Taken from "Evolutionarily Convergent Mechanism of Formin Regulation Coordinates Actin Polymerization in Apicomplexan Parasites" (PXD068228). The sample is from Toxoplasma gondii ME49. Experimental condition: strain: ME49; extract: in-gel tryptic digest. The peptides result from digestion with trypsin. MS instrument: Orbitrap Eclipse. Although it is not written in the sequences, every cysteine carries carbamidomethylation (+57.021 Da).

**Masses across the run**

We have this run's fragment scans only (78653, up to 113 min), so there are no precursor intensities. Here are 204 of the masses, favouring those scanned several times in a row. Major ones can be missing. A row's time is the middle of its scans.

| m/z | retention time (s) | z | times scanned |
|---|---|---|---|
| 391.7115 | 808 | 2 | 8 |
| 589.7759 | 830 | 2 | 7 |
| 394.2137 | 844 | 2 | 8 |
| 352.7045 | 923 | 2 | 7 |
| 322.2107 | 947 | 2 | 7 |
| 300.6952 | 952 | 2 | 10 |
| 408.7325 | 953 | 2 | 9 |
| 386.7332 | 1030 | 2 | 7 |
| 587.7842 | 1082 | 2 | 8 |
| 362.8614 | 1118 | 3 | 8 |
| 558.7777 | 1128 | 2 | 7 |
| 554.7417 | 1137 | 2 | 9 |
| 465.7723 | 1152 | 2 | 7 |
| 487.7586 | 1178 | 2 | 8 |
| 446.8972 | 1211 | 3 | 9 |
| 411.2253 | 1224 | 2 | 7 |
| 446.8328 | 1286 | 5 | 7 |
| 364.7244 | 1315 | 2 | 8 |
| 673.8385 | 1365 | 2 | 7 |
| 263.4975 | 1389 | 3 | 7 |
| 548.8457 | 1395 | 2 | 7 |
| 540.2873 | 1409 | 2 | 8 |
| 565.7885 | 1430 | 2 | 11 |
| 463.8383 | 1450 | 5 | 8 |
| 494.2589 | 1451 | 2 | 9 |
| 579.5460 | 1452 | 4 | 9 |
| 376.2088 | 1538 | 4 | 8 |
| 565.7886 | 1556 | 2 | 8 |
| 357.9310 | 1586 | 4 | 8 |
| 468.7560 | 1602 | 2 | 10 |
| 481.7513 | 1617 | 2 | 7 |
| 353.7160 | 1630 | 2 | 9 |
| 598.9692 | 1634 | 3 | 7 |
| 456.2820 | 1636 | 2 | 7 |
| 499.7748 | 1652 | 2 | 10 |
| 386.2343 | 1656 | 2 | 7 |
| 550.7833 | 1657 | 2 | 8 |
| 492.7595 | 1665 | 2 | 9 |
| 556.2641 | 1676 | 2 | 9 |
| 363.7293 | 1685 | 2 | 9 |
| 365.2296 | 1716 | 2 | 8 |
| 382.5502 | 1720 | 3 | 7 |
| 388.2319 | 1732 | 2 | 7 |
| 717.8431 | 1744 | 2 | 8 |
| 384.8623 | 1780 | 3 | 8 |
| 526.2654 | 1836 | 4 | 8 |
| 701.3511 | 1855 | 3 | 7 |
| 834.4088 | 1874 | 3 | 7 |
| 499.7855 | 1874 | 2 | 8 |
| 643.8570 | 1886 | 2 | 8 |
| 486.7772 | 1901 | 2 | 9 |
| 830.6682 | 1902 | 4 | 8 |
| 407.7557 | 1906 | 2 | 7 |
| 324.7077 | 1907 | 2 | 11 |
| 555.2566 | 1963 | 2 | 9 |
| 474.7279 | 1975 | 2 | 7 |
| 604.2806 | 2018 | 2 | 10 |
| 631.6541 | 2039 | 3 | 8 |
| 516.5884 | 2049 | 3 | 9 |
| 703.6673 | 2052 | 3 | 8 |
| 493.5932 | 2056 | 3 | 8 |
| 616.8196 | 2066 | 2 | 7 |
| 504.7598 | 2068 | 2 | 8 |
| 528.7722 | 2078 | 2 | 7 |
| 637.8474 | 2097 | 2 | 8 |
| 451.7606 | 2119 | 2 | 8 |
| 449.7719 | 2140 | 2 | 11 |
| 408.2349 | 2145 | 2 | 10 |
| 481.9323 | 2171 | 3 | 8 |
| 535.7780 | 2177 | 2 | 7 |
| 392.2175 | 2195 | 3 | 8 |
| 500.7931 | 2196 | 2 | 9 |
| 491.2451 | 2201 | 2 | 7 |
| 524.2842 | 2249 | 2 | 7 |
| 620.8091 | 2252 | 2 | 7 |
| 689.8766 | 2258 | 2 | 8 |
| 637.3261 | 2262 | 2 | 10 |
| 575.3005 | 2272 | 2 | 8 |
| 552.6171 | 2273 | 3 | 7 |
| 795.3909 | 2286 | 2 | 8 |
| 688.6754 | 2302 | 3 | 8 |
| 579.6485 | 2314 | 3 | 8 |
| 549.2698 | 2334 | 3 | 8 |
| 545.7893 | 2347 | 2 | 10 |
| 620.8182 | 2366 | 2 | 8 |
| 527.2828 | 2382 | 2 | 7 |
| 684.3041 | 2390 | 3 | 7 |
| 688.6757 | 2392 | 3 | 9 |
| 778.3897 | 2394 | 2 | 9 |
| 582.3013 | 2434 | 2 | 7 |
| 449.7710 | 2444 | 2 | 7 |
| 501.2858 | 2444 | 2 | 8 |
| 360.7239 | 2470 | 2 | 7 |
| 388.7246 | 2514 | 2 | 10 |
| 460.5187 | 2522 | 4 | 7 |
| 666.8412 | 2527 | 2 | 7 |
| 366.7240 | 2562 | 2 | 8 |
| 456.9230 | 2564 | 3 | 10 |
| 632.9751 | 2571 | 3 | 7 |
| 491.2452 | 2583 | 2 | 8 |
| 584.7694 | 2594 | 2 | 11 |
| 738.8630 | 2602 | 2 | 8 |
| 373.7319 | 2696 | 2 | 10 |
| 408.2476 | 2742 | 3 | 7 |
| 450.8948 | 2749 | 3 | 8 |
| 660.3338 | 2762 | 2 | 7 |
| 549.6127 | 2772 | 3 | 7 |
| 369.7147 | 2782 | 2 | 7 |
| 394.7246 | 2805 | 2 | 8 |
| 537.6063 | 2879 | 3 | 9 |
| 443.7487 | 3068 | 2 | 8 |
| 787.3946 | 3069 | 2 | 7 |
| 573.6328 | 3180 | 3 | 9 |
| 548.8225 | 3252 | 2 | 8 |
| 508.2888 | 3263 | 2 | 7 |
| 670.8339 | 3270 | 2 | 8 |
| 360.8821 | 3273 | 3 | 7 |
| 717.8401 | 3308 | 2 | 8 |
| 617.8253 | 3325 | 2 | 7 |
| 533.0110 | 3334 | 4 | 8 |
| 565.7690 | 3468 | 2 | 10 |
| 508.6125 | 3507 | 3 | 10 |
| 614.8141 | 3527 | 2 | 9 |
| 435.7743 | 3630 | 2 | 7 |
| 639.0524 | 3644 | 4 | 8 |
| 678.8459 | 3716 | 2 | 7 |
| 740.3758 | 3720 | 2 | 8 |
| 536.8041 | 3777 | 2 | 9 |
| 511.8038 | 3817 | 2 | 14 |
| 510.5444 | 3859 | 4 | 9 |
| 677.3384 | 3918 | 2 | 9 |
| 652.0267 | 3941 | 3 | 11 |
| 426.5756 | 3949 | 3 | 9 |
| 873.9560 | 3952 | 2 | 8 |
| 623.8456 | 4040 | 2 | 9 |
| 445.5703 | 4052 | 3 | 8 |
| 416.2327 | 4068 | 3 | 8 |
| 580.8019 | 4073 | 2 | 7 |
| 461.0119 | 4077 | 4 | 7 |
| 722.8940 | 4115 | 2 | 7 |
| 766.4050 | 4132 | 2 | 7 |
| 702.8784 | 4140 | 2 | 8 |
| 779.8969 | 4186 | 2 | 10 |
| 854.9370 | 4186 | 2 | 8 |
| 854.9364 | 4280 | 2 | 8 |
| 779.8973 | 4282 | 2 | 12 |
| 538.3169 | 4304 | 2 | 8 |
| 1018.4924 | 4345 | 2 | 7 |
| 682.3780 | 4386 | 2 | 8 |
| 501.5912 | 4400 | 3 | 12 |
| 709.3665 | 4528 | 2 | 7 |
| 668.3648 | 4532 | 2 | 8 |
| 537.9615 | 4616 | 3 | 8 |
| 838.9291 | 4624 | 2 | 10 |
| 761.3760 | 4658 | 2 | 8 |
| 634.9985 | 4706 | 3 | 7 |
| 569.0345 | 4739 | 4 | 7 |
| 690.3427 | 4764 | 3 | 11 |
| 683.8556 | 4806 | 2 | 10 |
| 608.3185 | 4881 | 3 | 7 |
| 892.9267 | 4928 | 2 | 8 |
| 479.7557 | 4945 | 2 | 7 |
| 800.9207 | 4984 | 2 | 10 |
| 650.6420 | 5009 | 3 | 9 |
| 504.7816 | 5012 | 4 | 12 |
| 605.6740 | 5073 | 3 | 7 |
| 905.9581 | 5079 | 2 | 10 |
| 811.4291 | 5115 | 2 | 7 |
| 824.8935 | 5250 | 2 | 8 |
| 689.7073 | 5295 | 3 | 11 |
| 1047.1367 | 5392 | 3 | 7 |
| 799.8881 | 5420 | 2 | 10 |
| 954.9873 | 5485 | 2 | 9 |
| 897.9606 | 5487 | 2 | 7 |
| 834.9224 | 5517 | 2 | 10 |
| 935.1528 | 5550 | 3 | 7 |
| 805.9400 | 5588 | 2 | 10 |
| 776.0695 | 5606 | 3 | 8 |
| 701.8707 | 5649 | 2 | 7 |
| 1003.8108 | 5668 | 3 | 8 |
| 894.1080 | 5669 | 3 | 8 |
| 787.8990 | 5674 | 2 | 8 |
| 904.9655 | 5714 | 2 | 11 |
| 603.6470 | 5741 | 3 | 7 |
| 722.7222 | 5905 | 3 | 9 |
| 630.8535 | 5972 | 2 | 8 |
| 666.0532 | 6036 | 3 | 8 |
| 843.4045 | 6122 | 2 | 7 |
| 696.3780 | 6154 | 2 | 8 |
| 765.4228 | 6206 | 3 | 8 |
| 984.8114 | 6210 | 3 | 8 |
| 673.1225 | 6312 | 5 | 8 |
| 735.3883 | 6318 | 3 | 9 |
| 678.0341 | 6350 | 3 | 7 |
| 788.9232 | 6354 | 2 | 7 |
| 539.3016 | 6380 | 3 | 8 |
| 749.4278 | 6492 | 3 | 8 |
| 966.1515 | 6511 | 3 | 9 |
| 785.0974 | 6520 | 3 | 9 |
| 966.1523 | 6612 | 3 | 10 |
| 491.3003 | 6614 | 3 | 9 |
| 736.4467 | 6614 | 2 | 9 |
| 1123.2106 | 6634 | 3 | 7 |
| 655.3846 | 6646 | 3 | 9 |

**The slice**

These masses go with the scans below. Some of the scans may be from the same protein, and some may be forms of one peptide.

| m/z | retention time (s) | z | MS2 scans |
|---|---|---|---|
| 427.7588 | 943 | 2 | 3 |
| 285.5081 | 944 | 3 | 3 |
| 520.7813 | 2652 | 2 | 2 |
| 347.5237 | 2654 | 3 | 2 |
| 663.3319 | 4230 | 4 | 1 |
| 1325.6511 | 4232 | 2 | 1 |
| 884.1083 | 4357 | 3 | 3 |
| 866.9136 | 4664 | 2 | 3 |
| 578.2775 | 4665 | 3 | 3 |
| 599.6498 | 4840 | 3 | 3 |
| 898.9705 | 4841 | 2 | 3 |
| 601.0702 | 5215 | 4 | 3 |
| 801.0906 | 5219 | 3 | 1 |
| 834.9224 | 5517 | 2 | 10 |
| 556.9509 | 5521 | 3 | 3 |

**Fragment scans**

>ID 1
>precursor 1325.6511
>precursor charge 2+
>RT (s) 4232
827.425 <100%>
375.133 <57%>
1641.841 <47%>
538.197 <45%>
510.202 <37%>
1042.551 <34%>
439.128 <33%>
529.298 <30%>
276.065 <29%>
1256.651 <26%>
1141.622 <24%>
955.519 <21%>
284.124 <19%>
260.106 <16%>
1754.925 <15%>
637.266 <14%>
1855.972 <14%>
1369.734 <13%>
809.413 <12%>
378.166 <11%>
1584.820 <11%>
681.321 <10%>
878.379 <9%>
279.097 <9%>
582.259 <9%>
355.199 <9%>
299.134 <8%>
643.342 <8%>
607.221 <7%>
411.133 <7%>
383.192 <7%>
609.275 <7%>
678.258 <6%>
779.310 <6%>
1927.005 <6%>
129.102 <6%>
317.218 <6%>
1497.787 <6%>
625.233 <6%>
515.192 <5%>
Top candidate: VCDYVSATIGSQIDVSKPSNPDAVK, probability 0.99
Marked peaks: y1-H2O 129.102 | b2 260.106 | int(CD) 276.065 | int(DY) 279.097 | int(PDA) 284.124 | int(PSN) 299.134 | y3 317.218 | b3 375.133 | int(DYV) 378.166 | int(PDAV) 383.192 | int(CDY) 439.128 | a4 510.202 | y5 529.298 | b4 538.197 | b5 637.266 | y6 643.342 | y8-H2O 809.413 | y8 827.425 | y9 955.519 | y10 1042.551 | y11 1141.622 | y12 1256.651 | y13 1369.734 | y14 1497.787 | y15 1584.820 | y16 1641.841 | y17 1754.925 | y18 1855.972 | y19 1927.005

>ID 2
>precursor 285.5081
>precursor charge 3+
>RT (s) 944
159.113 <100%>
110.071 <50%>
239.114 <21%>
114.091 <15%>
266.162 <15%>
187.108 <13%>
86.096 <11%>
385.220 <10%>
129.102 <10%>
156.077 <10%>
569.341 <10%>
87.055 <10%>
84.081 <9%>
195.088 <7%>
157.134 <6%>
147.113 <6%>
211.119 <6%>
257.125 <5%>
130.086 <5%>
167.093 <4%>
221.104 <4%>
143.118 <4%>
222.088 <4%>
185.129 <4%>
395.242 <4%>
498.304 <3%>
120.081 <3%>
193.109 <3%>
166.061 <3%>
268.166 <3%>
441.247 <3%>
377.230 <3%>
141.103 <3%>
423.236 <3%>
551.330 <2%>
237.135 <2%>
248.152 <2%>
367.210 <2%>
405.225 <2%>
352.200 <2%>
Top candidate: VSVALTHK, probability 0.99
Marked peaks: imm. K-NH3 84.081 | imm. L/I 86.096 | imm. H 110.071 | y1-H2O 129.102 | y1-NH3 130.086 | y1 147.113 | int(AL-CO) 157.134 | a2 159.113 | int(AL) 185.129 | b2 187.108 | int(TH-CO) 211.119 | int(TH-H2O) 221.104 | int(TH) 239.114 | y2-H2O 266.162 | b3-H2O 268.166 | int(LTH) 352.200 | y3-H2O 367.210 | y3 385.220 | int(ALTH) 423.236 | y4 498.304 | y5-H2O 551.330 | y5 569.341

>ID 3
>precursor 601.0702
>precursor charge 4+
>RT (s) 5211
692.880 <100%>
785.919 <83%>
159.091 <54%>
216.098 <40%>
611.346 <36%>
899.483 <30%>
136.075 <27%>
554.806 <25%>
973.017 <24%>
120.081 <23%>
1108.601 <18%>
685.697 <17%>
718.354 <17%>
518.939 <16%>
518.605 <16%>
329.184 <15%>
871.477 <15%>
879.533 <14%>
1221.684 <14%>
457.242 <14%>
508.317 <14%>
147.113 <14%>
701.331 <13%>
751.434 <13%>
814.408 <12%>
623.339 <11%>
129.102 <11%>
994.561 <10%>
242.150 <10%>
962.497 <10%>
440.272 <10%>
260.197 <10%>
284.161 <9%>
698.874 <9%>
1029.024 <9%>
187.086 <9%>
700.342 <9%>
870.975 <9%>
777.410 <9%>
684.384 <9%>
Top candidate: TNIQFGGLWYLNDKKDTFLK, probability 0.99
Marked peaks: imm. F 120.081 | y1-H2O 129.102 | imm. Y 136.075 | y1 147.113 | imm. W 159.091 | b2 216.098 | int(IQ) 242.150 | y2 260.197 | b3 329.184 | y7++ 440.272 | b4 457.242 | y4 508.317 | y9++ 554.806 | y10++ 611.346 | y5 623.339 | y11++ 692.880 | b7-H2O 700.342 | b7-NH3 701.331 | b7 718.354 | y6 751.434 | y12-NH3++ 777.410 | y12++ 785.919 | b8-NH3 814.408 | y14++ 870.975 | y14++ isotope 871.477 | y7 879.533 | y15++ 899.483 | y16++ 973.017 | y8 994.561 | y9 1108.601 | y10 1221.684

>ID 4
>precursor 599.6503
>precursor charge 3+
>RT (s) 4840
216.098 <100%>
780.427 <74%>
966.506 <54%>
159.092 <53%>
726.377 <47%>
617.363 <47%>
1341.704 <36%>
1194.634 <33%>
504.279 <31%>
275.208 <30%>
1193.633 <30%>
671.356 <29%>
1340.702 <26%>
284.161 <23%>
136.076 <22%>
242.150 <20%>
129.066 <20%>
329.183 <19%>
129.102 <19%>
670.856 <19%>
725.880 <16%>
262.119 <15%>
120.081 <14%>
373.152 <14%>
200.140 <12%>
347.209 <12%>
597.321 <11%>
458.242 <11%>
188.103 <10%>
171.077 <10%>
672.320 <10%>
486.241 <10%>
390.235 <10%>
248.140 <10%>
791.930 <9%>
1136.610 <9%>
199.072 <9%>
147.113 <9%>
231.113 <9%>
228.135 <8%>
Against scan 3, the neutral mass is about 604.32 Da lighter. The peaks in common include that scan's b2, b3 and y1. Moved by the same mass, divided by the ion's charge: that scan's y7 to 275.208 (y2 here), y8 to 390.235 (y3 here), y9 to 504.279 (y4 here), y10 to 617.363 (y5 here), y15++ to 597.321 (y10++ here).
Top candidate: TNIQFGGLWYLNDKK, probability 0.99
Marked peaks: imm. F 120.081 | y1-H2O 129.102 | imm. Y 136.076 | y1 147.113 | imm. W 159.092 | a2 188.103 | b2-NH3 199.072 | int(NI-CO) 200.140 | b2 216.098 | int(NI) 228.135 | int(IQ) 242.150 | int(FGG) 262.119 | y2 275.208 | b3 329.183 | y3 390.235 | y4 504.279 | y10++ 597.321 | y5 617.363 | y11++ 670.856 | y11++ isotope 671.356 | y12-H2O++ 725.880 | y12-NH3++ 726.377 | y6 780.427 | y7 966.506 | y9 1136.610 | y10 1193.633 | y10 isotope 1194.634 | y11 1340.702 | y11 isotope 1341.704

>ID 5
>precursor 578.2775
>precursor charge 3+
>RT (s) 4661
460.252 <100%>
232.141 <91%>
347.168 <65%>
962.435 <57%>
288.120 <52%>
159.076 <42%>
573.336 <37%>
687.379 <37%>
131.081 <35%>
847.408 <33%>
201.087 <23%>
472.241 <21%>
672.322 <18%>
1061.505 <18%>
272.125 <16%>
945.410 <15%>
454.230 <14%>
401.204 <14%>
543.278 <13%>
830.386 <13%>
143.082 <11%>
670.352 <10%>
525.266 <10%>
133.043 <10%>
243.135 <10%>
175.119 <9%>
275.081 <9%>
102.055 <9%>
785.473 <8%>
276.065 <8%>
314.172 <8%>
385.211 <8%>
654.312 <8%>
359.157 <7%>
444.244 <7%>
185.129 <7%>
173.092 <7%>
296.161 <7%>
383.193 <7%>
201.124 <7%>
Top candidate: SAELAAEVDCNLLDGR, probability 0.99
Marked peaks: imm. E 102.055 | a2 131.081 | imm. C(cam) 133.043 | int(AA) 143.082 | b2 159.076 | int(AE-CO) 173.092 | y1 175.119 | int(LA) 185.129 | int(AE) 201.087 | y2 232.141 | int(EL) 243.135 | int(AAE) 272.125 | int(CN) 275.081 | int(DC) 276.065 | b3 288.120 | int(AEL-H2O) 296.161 | int(AEL) 314.172 | y3 347.168 | b4-H2O 383.193 | int(AELA) 385.211 | b4 401.204 | a5 444.244 | b5-H2O 454.230 | y4 460.252 | b5 472.241 | b6-H2O 525.266 | b6 543.278 | y5 573.336 | b7-H2O 654.312 | y6-NH3 670.352 | b7 672.322 | y6 687.379 | y7-NH3 830.386 | y7 847.408 | y8-NH3 945.410 | y8 962.435 | y9 1061.505

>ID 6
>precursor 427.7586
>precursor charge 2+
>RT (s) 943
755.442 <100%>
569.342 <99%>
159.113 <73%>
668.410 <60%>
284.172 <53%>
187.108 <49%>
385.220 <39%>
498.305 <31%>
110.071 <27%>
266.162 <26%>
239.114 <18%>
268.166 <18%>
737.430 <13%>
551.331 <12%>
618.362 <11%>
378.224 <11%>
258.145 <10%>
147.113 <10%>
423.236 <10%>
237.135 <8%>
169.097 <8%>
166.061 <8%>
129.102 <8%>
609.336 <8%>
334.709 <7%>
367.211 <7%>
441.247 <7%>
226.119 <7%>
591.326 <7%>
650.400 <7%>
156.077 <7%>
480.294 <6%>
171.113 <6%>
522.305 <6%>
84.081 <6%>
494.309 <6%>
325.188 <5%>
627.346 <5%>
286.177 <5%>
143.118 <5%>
Same neutral mass as scan 2, at another charge and at about the same time. The peaks in common include scan 2's b2, y1, y3, y4 and y5.
Top candidate: VSVALTHK, probability 0.99
Marked peaks: imm. K-NH3 84.081 | imm. H 110.071 | y1-H2O 129.102 | int(VA-CO) 143.118 | y1 147.113 | a2 159.113 | b2-H2O 169.097 | int(VA) 171.113 | b2 187.108 | int(TH) 239.114 | int(SVA) 258.145 | y2-H2O 266.162 | b3-H2O 268.166 | y2 284.172 | b3 286.177 | y6++ 334.709 | y3-H2O 367.211 | y7++ 378.224 | y3 385.220 | int(ALTH) 423.236 | y4-H2O 480.294 | y4 498.305 | y5-H2O 551.331 | y5 569.342 | y6-H2O 650.400 | y6 668.410 | y7-H2O 737.430 | y7 755.442

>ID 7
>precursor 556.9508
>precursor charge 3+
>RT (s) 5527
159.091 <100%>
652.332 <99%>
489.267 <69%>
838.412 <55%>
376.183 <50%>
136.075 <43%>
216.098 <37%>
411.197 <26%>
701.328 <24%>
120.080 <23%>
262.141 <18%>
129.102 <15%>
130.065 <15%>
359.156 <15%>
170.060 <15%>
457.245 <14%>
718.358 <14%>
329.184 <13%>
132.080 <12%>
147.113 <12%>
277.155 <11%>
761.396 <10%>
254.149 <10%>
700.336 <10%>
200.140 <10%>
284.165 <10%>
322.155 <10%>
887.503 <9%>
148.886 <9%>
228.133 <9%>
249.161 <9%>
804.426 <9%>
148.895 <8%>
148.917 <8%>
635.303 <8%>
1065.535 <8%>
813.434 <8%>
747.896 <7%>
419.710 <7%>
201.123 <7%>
Relative to scan 4, this peptide measures about 128.10 Da lighter. Shared peaks include scan 4's b2, b3 and y1. Moved by the same mass: scan 4's y3 to 262.141 (y2 here), y4 to 376.183 (y3 here), y5 to 489.267 (y4 here), y6 to 652.332 (y5 here), y7 to 838.412 (y6 here).
Top candidate: TNIQFGGLWYLNDK, probability 0.99
Marked peaks: imm. F 120.080 | y1-H2O 129.102 | imm. Y 136.075 | y1 147.113 | imm. W 159.091 | int(NI-CO) 200.140 | b2 216.098 | int(NI) 228.133 | int(YL-CO) 249.161 | y2 262.141 | int(YL) 277.155 | b3 329.184 | y3-NH3 359.156 | y3 376.183 | y6-NH3++ 411.197 | y6++ 419.710 | b4 457.245 | y4 489.267 | y5-NH3 635.303 | y5 652.332 | b7-H2O 700.336 | b7-NH3 701.328 | b7 718.358 | b8-H2O 813.434 | y6 838.412 | y9 1065.535

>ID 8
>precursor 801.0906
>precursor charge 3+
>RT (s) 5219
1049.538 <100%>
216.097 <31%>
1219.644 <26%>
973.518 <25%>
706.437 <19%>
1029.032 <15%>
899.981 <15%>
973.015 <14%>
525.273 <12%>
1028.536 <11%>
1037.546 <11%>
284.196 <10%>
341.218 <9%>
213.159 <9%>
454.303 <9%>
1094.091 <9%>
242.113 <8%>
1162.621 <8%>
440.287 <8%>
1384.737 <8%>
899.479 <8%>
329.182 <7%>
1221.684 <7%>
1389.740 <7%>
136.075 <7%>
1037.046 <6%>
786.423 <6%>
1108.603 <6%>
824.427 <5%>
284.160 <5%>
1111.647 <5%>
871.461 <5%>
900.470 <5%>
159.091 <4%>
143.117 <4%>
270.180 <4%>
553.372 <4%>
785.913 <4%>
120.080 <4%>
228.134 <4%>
Same neutral mass as scan 3, in a different charge state and at about the same time. Recurring here: scan 3's b2, b3, y9, y10, y12++, y15++ and y16++.
Top candidate: TNIQFGGLWYLNDKKDTFLK, probability 0.90
Marked peaks: imm. F 120.080 | imm. Y 136.075 | imm. W 159.091 | b2 216.097 | int(GGL) 228.134 | b3 329.182 | y12++ 785.913 | y15++ 899.479 | y15++ isotope 899.981 | y16++ 973.015 | y16++ isotope 973.518 | y17-NH3++ 1028.536 | y17-NH3++ isotope 1029.032 | y17++ 1037.046 | y17++ isotope 1037.546 | y9 1108.603 | y10 1221.684 | y11 1384.737
Looks chimeric with: VLAVGLPQSAASVFSR [z=2] - b2 213.159 | b3 284.196 | b5 440.287 | b6 553.372 | y8 824.427 | y10 1049.538 | y11 1162.621 | y12 1219.644 | y14 1389.740

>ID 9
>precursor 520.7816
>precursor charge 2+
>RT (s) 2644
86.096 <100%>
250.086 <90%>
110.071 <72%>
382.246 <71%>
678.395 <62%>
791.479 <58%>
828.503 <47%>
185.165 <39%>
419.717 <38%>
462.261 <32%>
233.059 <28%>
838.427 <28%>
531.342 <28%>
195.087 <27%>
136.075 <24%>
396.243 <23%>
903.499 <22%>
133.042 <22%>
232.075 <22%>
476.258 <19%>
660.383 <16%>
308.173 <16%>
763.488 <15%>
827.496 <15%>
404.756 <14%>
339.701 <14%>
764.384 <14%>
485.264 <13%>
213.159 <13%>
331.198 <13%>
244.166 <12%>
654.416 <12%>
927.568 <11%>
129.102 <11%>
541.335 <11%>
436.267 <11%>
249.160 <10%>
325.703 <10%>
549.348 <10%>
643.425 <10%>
Top candidate: HGLKLEICA, probability 0.99
Marked peaks: imm. L/I 86.096 | imm. H 110.071 | imm. C(cam) 133.042 | b2 195.087 | y2-H2O 232.075 | y2 250.086 | b3 308.173 | b6++ 339.701 | b7++ 396.243 | b4 436.267 | b8++ 476.258 | b5-H2O 531.342 | b5 549.348 | b6-H2O 660.383 | b6 678.395 | a7 763.488 | b7 791.479 | y8 903.499

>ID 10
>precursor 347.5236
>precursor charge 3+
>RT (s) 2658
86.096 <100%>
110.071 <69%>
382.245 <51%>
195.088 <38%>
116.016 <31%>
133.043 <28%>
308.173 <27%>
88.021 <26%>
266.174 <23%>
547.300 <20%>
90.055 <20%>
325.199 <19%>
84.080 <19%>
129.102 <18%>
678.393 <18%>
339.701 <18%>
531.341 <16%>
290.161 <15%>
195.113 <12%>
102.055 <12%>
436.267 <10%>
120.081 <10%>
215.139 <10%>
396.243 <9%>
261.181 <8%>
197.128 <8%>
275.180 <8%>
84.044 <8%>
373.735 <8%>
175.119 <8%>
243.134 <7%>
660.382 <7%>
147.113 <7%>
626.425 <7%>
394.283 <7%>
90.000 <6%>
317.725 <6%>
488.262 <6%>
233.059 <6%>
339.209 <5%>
Same neutral mass as scan 9, in a different charge state and at about the same time. Shared peaks include that scan's b2, b3, b4, b6, b6++ and b7++.
Top candidate: HGLKLEICA, probability 0.99
Marked peaks: imm. E-H2O 84.044 | imm. K-NH3 84.080 | imm. L/I 86.096 | y1 90.055 | imm. E 102.055 | imm. H 110.071 | imm. C(cam) 133.043 | b2 195.088 | int(LE-CO) 215.139 | int(LE) 243.134 | b5-H2O++ 266.174 | b5++ 275.180 | b3-H2O 290.161 | b3 308.173 | b6++ 339.701 | b7++ 396.243 | b4 436.267 | b5-H2O 531.341 | b6-H2O 660.382 | b6 678.393

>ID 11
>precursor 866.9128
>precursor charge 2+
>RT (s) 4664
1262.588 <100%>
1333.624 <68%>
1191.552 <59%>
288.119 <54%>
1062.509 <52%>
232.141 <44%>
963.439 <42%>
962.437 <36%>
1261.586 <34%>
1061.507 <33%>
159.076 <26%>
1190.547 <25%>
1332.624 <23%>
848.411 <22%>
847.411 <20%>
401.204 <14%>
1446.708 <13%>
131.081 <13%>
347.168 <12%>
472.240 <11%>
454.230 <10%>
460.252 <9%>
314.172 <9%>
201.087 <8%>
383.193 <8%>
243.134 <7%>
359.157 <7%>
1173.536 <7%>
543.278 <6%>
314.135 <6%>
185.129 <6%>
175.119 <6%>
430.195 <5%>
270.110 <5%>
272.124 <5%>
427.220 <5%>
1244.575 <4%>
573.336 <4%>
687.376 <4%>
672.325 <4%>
The same neutral mass as scan 5, at another charge and at about the same time. Recurring here: scan 5's y2, y3, y4, y5, y6, y7, y8 and y9.
Top candidate: SAELAAEVDCNLLDGR, probability 0.99
Marked peaks: a2 131.081 | b2 159.076 | y1 175.119 | int(LA) 185.129 | int(AE) 201.087 | y2 232.141 | int(EL) 243.134 | b3-H2O 270.110 | int(AAE) 272.124 | b3 288.119 | int(AEL) 314.172 | y3 347.168 | b4-H2O 383.193 | b4 401.204 | b5-H2O 454.230 | y4 460.252 | b5 472.240 | b6 543.278 | y5 573.336 | b7 672.325 | y6 687.376 | y7 847.411 | y7 isotope 848.411 | y8 962.437 | y8 isotope 963.439 | y9 1061.507 | y10 1190.547 | y11 1261.586 | y12 1332.624

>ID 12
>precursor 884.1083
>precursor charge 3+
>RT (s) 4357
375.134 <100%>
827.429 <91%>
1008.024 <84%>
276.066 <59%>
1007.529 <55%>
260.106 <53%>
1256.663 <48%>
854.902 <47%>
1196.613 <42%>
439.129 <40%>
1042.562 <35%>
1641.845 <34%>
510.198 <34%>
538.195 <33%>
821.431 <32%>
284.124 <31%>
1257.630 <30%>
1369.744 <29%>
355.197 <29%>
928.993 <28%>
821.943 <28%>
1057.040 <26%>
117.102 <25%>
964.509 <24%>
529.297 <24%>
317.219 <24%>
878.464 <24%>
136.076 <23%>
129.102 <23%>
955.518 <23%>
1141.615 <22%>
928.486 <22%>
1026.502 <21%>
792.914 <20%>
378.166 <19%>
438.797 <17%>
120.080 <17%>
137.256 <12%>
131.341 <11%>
The same neutral mass as scan 1, in a different charge state, but 2 min later. The peaks in common include that scan's y5, y8, y9, y10, y11, y12, y13 and y16.
Top candidate: VCDYVSATIGSQIDVSKPSNPDAVK, probability 0.99
Marked peaks: y1-H2O 129.102 | imm. Y 136.076 | b2 260.106 | int(CD) 276.066 | int(PDA) 284.124 | y3 317.219 | b3 375.134 | int(DYV) 378.166 | int(CDY) 439.129 | y5 529.297 | b4 538.195 | y15++ 792.914 | y16++ 821.431 | y8 827.429 | y18++ 928.486 | y18++ isotope 928.993 | y9 955.518 | y20++ 1007.529 | y20++ isotope 1008.024 | y10 1042.562 | y11 1141.615 | y12 1256.663 | y13 1369.744 | y16 1641.845

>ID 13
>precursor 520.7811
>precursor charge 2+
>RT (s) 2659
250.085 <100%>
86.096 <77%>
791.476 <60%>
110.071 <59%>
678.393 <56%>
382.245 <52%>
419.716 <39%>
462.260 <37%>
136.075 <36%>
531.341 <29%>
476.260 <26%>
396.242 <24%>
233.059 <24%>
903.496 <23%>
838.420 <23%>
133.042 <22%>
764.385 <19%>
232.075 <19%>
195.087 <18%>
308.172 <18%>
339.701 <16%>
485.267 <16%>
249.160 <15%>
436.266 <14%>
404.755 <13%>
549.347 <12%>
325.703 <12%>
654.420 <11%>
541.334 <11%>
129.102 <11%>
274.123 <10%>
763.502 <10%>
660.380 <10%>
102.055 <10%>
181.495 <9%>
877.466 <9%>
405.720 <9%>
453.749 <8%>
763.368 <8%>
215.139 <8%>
The same precursor as scan 9 and at about the same time. Shared peaks include that scan's b5, b6, b6++, b7, b7++, b8++, y2 and y8.
Top candidate: HGLKLEICA, probability 0.99
Marked peaks: imm. L/I 86.096 | imm. E 102.055 | imm. H 110.071 | imm. C(cam) 133.042 | b2 195.087 | y2-H2O 232.075 | y2 250.085 | int(IC) 274.123 | b3 308.172 | b6++ 339.701 | b7++ 396.242 | b4 436.266 | b8++ 476.260 | b5-H2O 531.341 | b5 549.347 | b6-H2O 660.380 | b6 678.393 | b7 791.476 | y8 903.496

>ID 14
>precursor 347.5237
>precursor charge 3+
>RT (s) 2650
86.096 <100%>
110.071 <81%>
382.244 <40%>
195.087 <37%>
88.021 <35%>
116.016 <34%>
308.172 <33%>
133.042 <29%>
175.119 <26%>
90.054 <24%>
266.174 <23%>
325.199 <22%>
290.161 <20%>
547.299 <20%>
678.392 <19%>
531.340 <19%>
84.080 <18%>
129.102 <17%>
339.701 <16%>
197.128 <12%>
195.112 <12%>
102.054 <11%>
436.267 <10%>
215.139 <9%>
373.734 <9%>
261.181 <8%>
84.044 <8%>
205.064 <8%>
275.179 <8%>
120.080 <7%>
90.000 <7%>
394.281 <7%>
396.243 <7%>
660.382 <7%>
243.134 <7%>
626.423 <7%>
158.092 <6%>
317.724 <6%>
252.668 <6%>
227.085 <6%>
Same precursor as scan 10 and at about the same time. The peaks in common include scan 10's b2, b3, b4, b5++, b6, b6++, b7++ and y1.
Top candidate: HGLKLEICA, probability 0.99
Marked peaks: imm. E-H2O 84.044 | imm. K-NH3 84.080 | imm. L/I 86.096 | y1 90.054 | imm. E 102.054 | imm. H 110.071 | imm. C(cam) 133.042 | b2 195.087 | int(LE-CO) 215.139 | int(LE) 243.134 | b5-H2O++ 266.174 | b5++ 275.179 | b3-H2O 290.161 | b3 308.172 | b6++ 339.701 | b7++ 396.243 | b4 436.267 | b5-H2O 531.340 | b6-H2O 660.382 | b6 678.392

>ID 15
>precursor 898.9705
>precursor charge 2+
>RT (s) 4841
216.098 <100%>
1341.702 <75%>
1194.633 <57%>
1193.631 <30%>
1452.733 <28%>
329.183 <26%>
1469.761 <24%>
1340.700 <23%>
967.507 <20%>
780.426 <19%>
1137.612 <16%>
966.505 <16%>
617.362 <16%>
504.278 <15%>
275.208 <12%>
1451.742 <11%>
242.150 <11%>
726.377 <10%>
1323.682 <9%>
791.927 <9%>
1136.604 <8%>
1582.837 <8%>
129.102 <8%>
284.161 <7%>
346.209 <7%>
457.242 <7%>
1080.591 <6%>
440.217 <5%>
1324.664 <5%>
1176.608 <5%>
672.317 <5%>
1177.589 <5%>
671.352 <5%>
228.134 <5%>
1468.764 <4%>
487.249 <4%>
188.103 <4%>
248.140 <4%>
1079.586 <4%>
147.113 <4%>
Same neutral mass as scan 4, at another charge and at about the same time. The peaks in common include that scan's y2, y4, y5, y6, y7, y9, y10 and y11.
Top candidate: TNIQFGGLWYLNDKK, probability 0.99
Marked peaks: y1-H2O 129.102 | y1 147.113 | a2 188.103 | b2 216.098 | int(NI) 228.134 | int(IQ) 242.150 | y2 275.208 | b3 329.183 | b4-NH3 440.217 | b4 457.242 | y4-NH3 487.249 | y4 504.278 | y5 617.362 | y12-NH3++ 726.377 | y6 780.426 | y7 966.505 | y8 1079.586 | y9 1136.604 | y10-NH3 1176.608 | y10 1193.631 | y11-NH3 1323.682 | y11 1340.700 | y12-NH3 1451.742 | y12 1468.764

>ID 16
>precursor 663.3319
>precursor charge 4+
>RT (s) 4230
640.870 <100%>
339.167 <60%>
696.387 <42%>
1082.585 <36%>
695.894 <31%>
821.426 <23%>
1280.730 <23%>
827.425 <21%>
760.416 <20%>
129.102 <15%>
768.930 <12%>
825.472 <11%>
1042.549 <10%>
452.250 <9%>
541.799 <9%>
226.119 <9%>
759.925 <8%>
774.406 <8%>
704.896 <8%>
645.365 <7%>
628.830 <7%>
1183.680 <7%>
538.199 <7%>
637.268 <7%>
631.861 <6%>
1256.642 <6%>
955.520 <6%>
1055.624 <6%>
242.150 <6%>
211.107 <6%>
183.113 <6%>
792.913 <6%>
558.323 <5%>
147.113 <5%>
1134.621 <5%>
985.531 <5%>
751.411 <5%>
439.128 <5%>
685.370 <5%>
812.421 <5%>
Same neutral mass as scan 12, at another charge, but 2 min earlier. Recurring here: that scan's b4, y8, y9, y10, y12, y15++ and y16++.
Top candidate: VCDYVSATIGSQIDVSKPSNPDAVK, probability 0.90
Marked peaks: y1-H2O 129.102 | y1 147.113 | b4 538.199 | y12++ 628.830 | b5 637.268 | y13++ 685.370 | y15++ 792.913 | y16-H2O++ 812.421 | y16++ 821.426 | y8 827.425 | y9 955.520 | y10 1042.549 | y12 1256.642

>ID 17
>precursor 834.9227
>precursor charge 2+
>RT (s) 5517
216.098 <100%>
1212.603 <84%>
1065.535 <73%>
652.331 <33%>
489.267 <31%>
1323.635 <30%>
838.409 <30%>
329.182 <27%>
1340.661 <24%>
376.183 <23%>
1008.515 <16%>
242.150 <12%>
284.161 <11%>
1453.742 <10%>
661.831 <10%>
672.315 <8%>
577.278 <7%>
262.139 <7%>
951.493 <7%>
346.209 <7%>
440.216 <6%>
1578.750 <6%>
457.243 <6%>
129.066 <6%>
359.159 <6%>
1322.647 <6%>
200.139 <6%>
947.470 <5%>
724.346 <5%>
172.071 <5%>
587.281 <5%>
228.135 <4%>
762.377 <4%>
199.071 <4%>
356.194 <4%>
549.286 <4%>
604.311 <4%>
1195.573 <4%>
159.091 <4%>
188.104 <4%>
Same neutral mass as scan 7, at another charge and at about the same time. The peaks in common include scan 7's b3, b4, y2, y3, y4, y5, y6 and y9.
Top candidate: TNIQFGGLWYLNDK, probability 0.99
Marked peaks: imm. W 159.091 | a2 188.104 | b2-NH3 199.071 | int(NI-CO) 200.139 | b2 216.098 | int(NI) 228.135 | int(IQ) 242.150 | y2 262.139 | b3 329.182 | int(NIQ) 356.194 | y3-NH3 359.159 | y3 376.183 | b4-NH3 440.216 | b4 457.243 | y4 489.267 | int(WYLN) 577.278 | b5-NH3 587.281 | b5 604.311 | y5 652.331 | y11-H2O++ 661.831 | y6 838.409 | y7 951.493 | y8 1008.515 | y9 1065.535 | y10-NH3 1195.573 | y10 1212.603 | y11-H2O 1322.647 | y11-NH3 1323.635 | y11 1340.661 | y12 1453.742

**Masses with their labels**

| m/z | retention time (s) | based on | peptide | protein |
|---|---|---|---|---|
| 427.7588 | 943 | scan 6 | VSVALTHK | Eukaryotic porin protein (A0A125YUK0) |
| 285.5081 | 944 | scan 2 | VSVALTHK | Eukaryotic porin protein (A0A125YUK0) |
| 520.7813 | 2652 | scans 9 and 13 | HGLKLEICA | Eukaryotic porin protein (A0A125YUK0) |
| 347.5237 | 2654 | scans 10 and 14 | HGLKLEICA | Eukaryotic porin protein (A0A125YUK0) |
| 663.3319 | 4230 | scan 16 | VCDYVSATIGSQIDVSKPSNPDAVK | Eukaryotic porin protein (A0A125YUK0) |
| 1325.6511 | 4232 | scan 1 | VCDYVSATIGSQIDVSKPSNPDAVK | Eukaryotic porin protein (A0A125YUK0) |
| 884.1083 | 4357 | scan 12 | VCDYVSATIGSQIDVSKPSNPDAVK | Eukaryotic porin protein (A0A125YUK0) |
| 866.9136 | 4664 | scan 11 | SAELAAEVDCNLLDGR | Eukaryotic porin protein (A0A125YUK0) |
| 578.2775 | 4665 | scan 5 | SAELAAEVDCNLLDGR | Eukaryotic porin protein (A0A125YUK0) |
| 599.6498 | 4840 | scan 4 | TNIQFGGLWYLNDKK | Eukaryotic porin protein (A0A125YUK0) |
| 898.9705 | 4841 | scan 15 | TNIQFGGLWYLNDKK | Eukaryotic porin protein (A0A125YUK0) |
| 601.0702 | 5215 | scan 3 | TNIQFGGLWYLNDKKDTFLK | Eukaryotic porin protein (A0A125YUK0) |
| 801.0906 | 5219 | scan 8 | TNIQFGGLWYLNDKKDTFLK | Eukaryotic porin protein (A0A125YUK0) |
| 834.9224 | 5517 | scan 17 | TNIQFGGLWYLNDK | Eukaryotic porin protein (A0A125YUK0) |
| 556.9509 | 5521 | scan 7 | TNIQFGGLWYLNDK | Eukaryotic porin protein (A0A125YUK0) |

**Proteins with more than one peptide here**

- Scans 1, 2, 3, 4, 5, 6, 7, 8, 9, 10, 11, 12, 13, 14, 15, 16 and 17: 7 peptides of Eukaryotic porin protein (TGME49_263300, A0A125YUK0). These scans cover residues 205-240 and 249-290 of its 290 residues.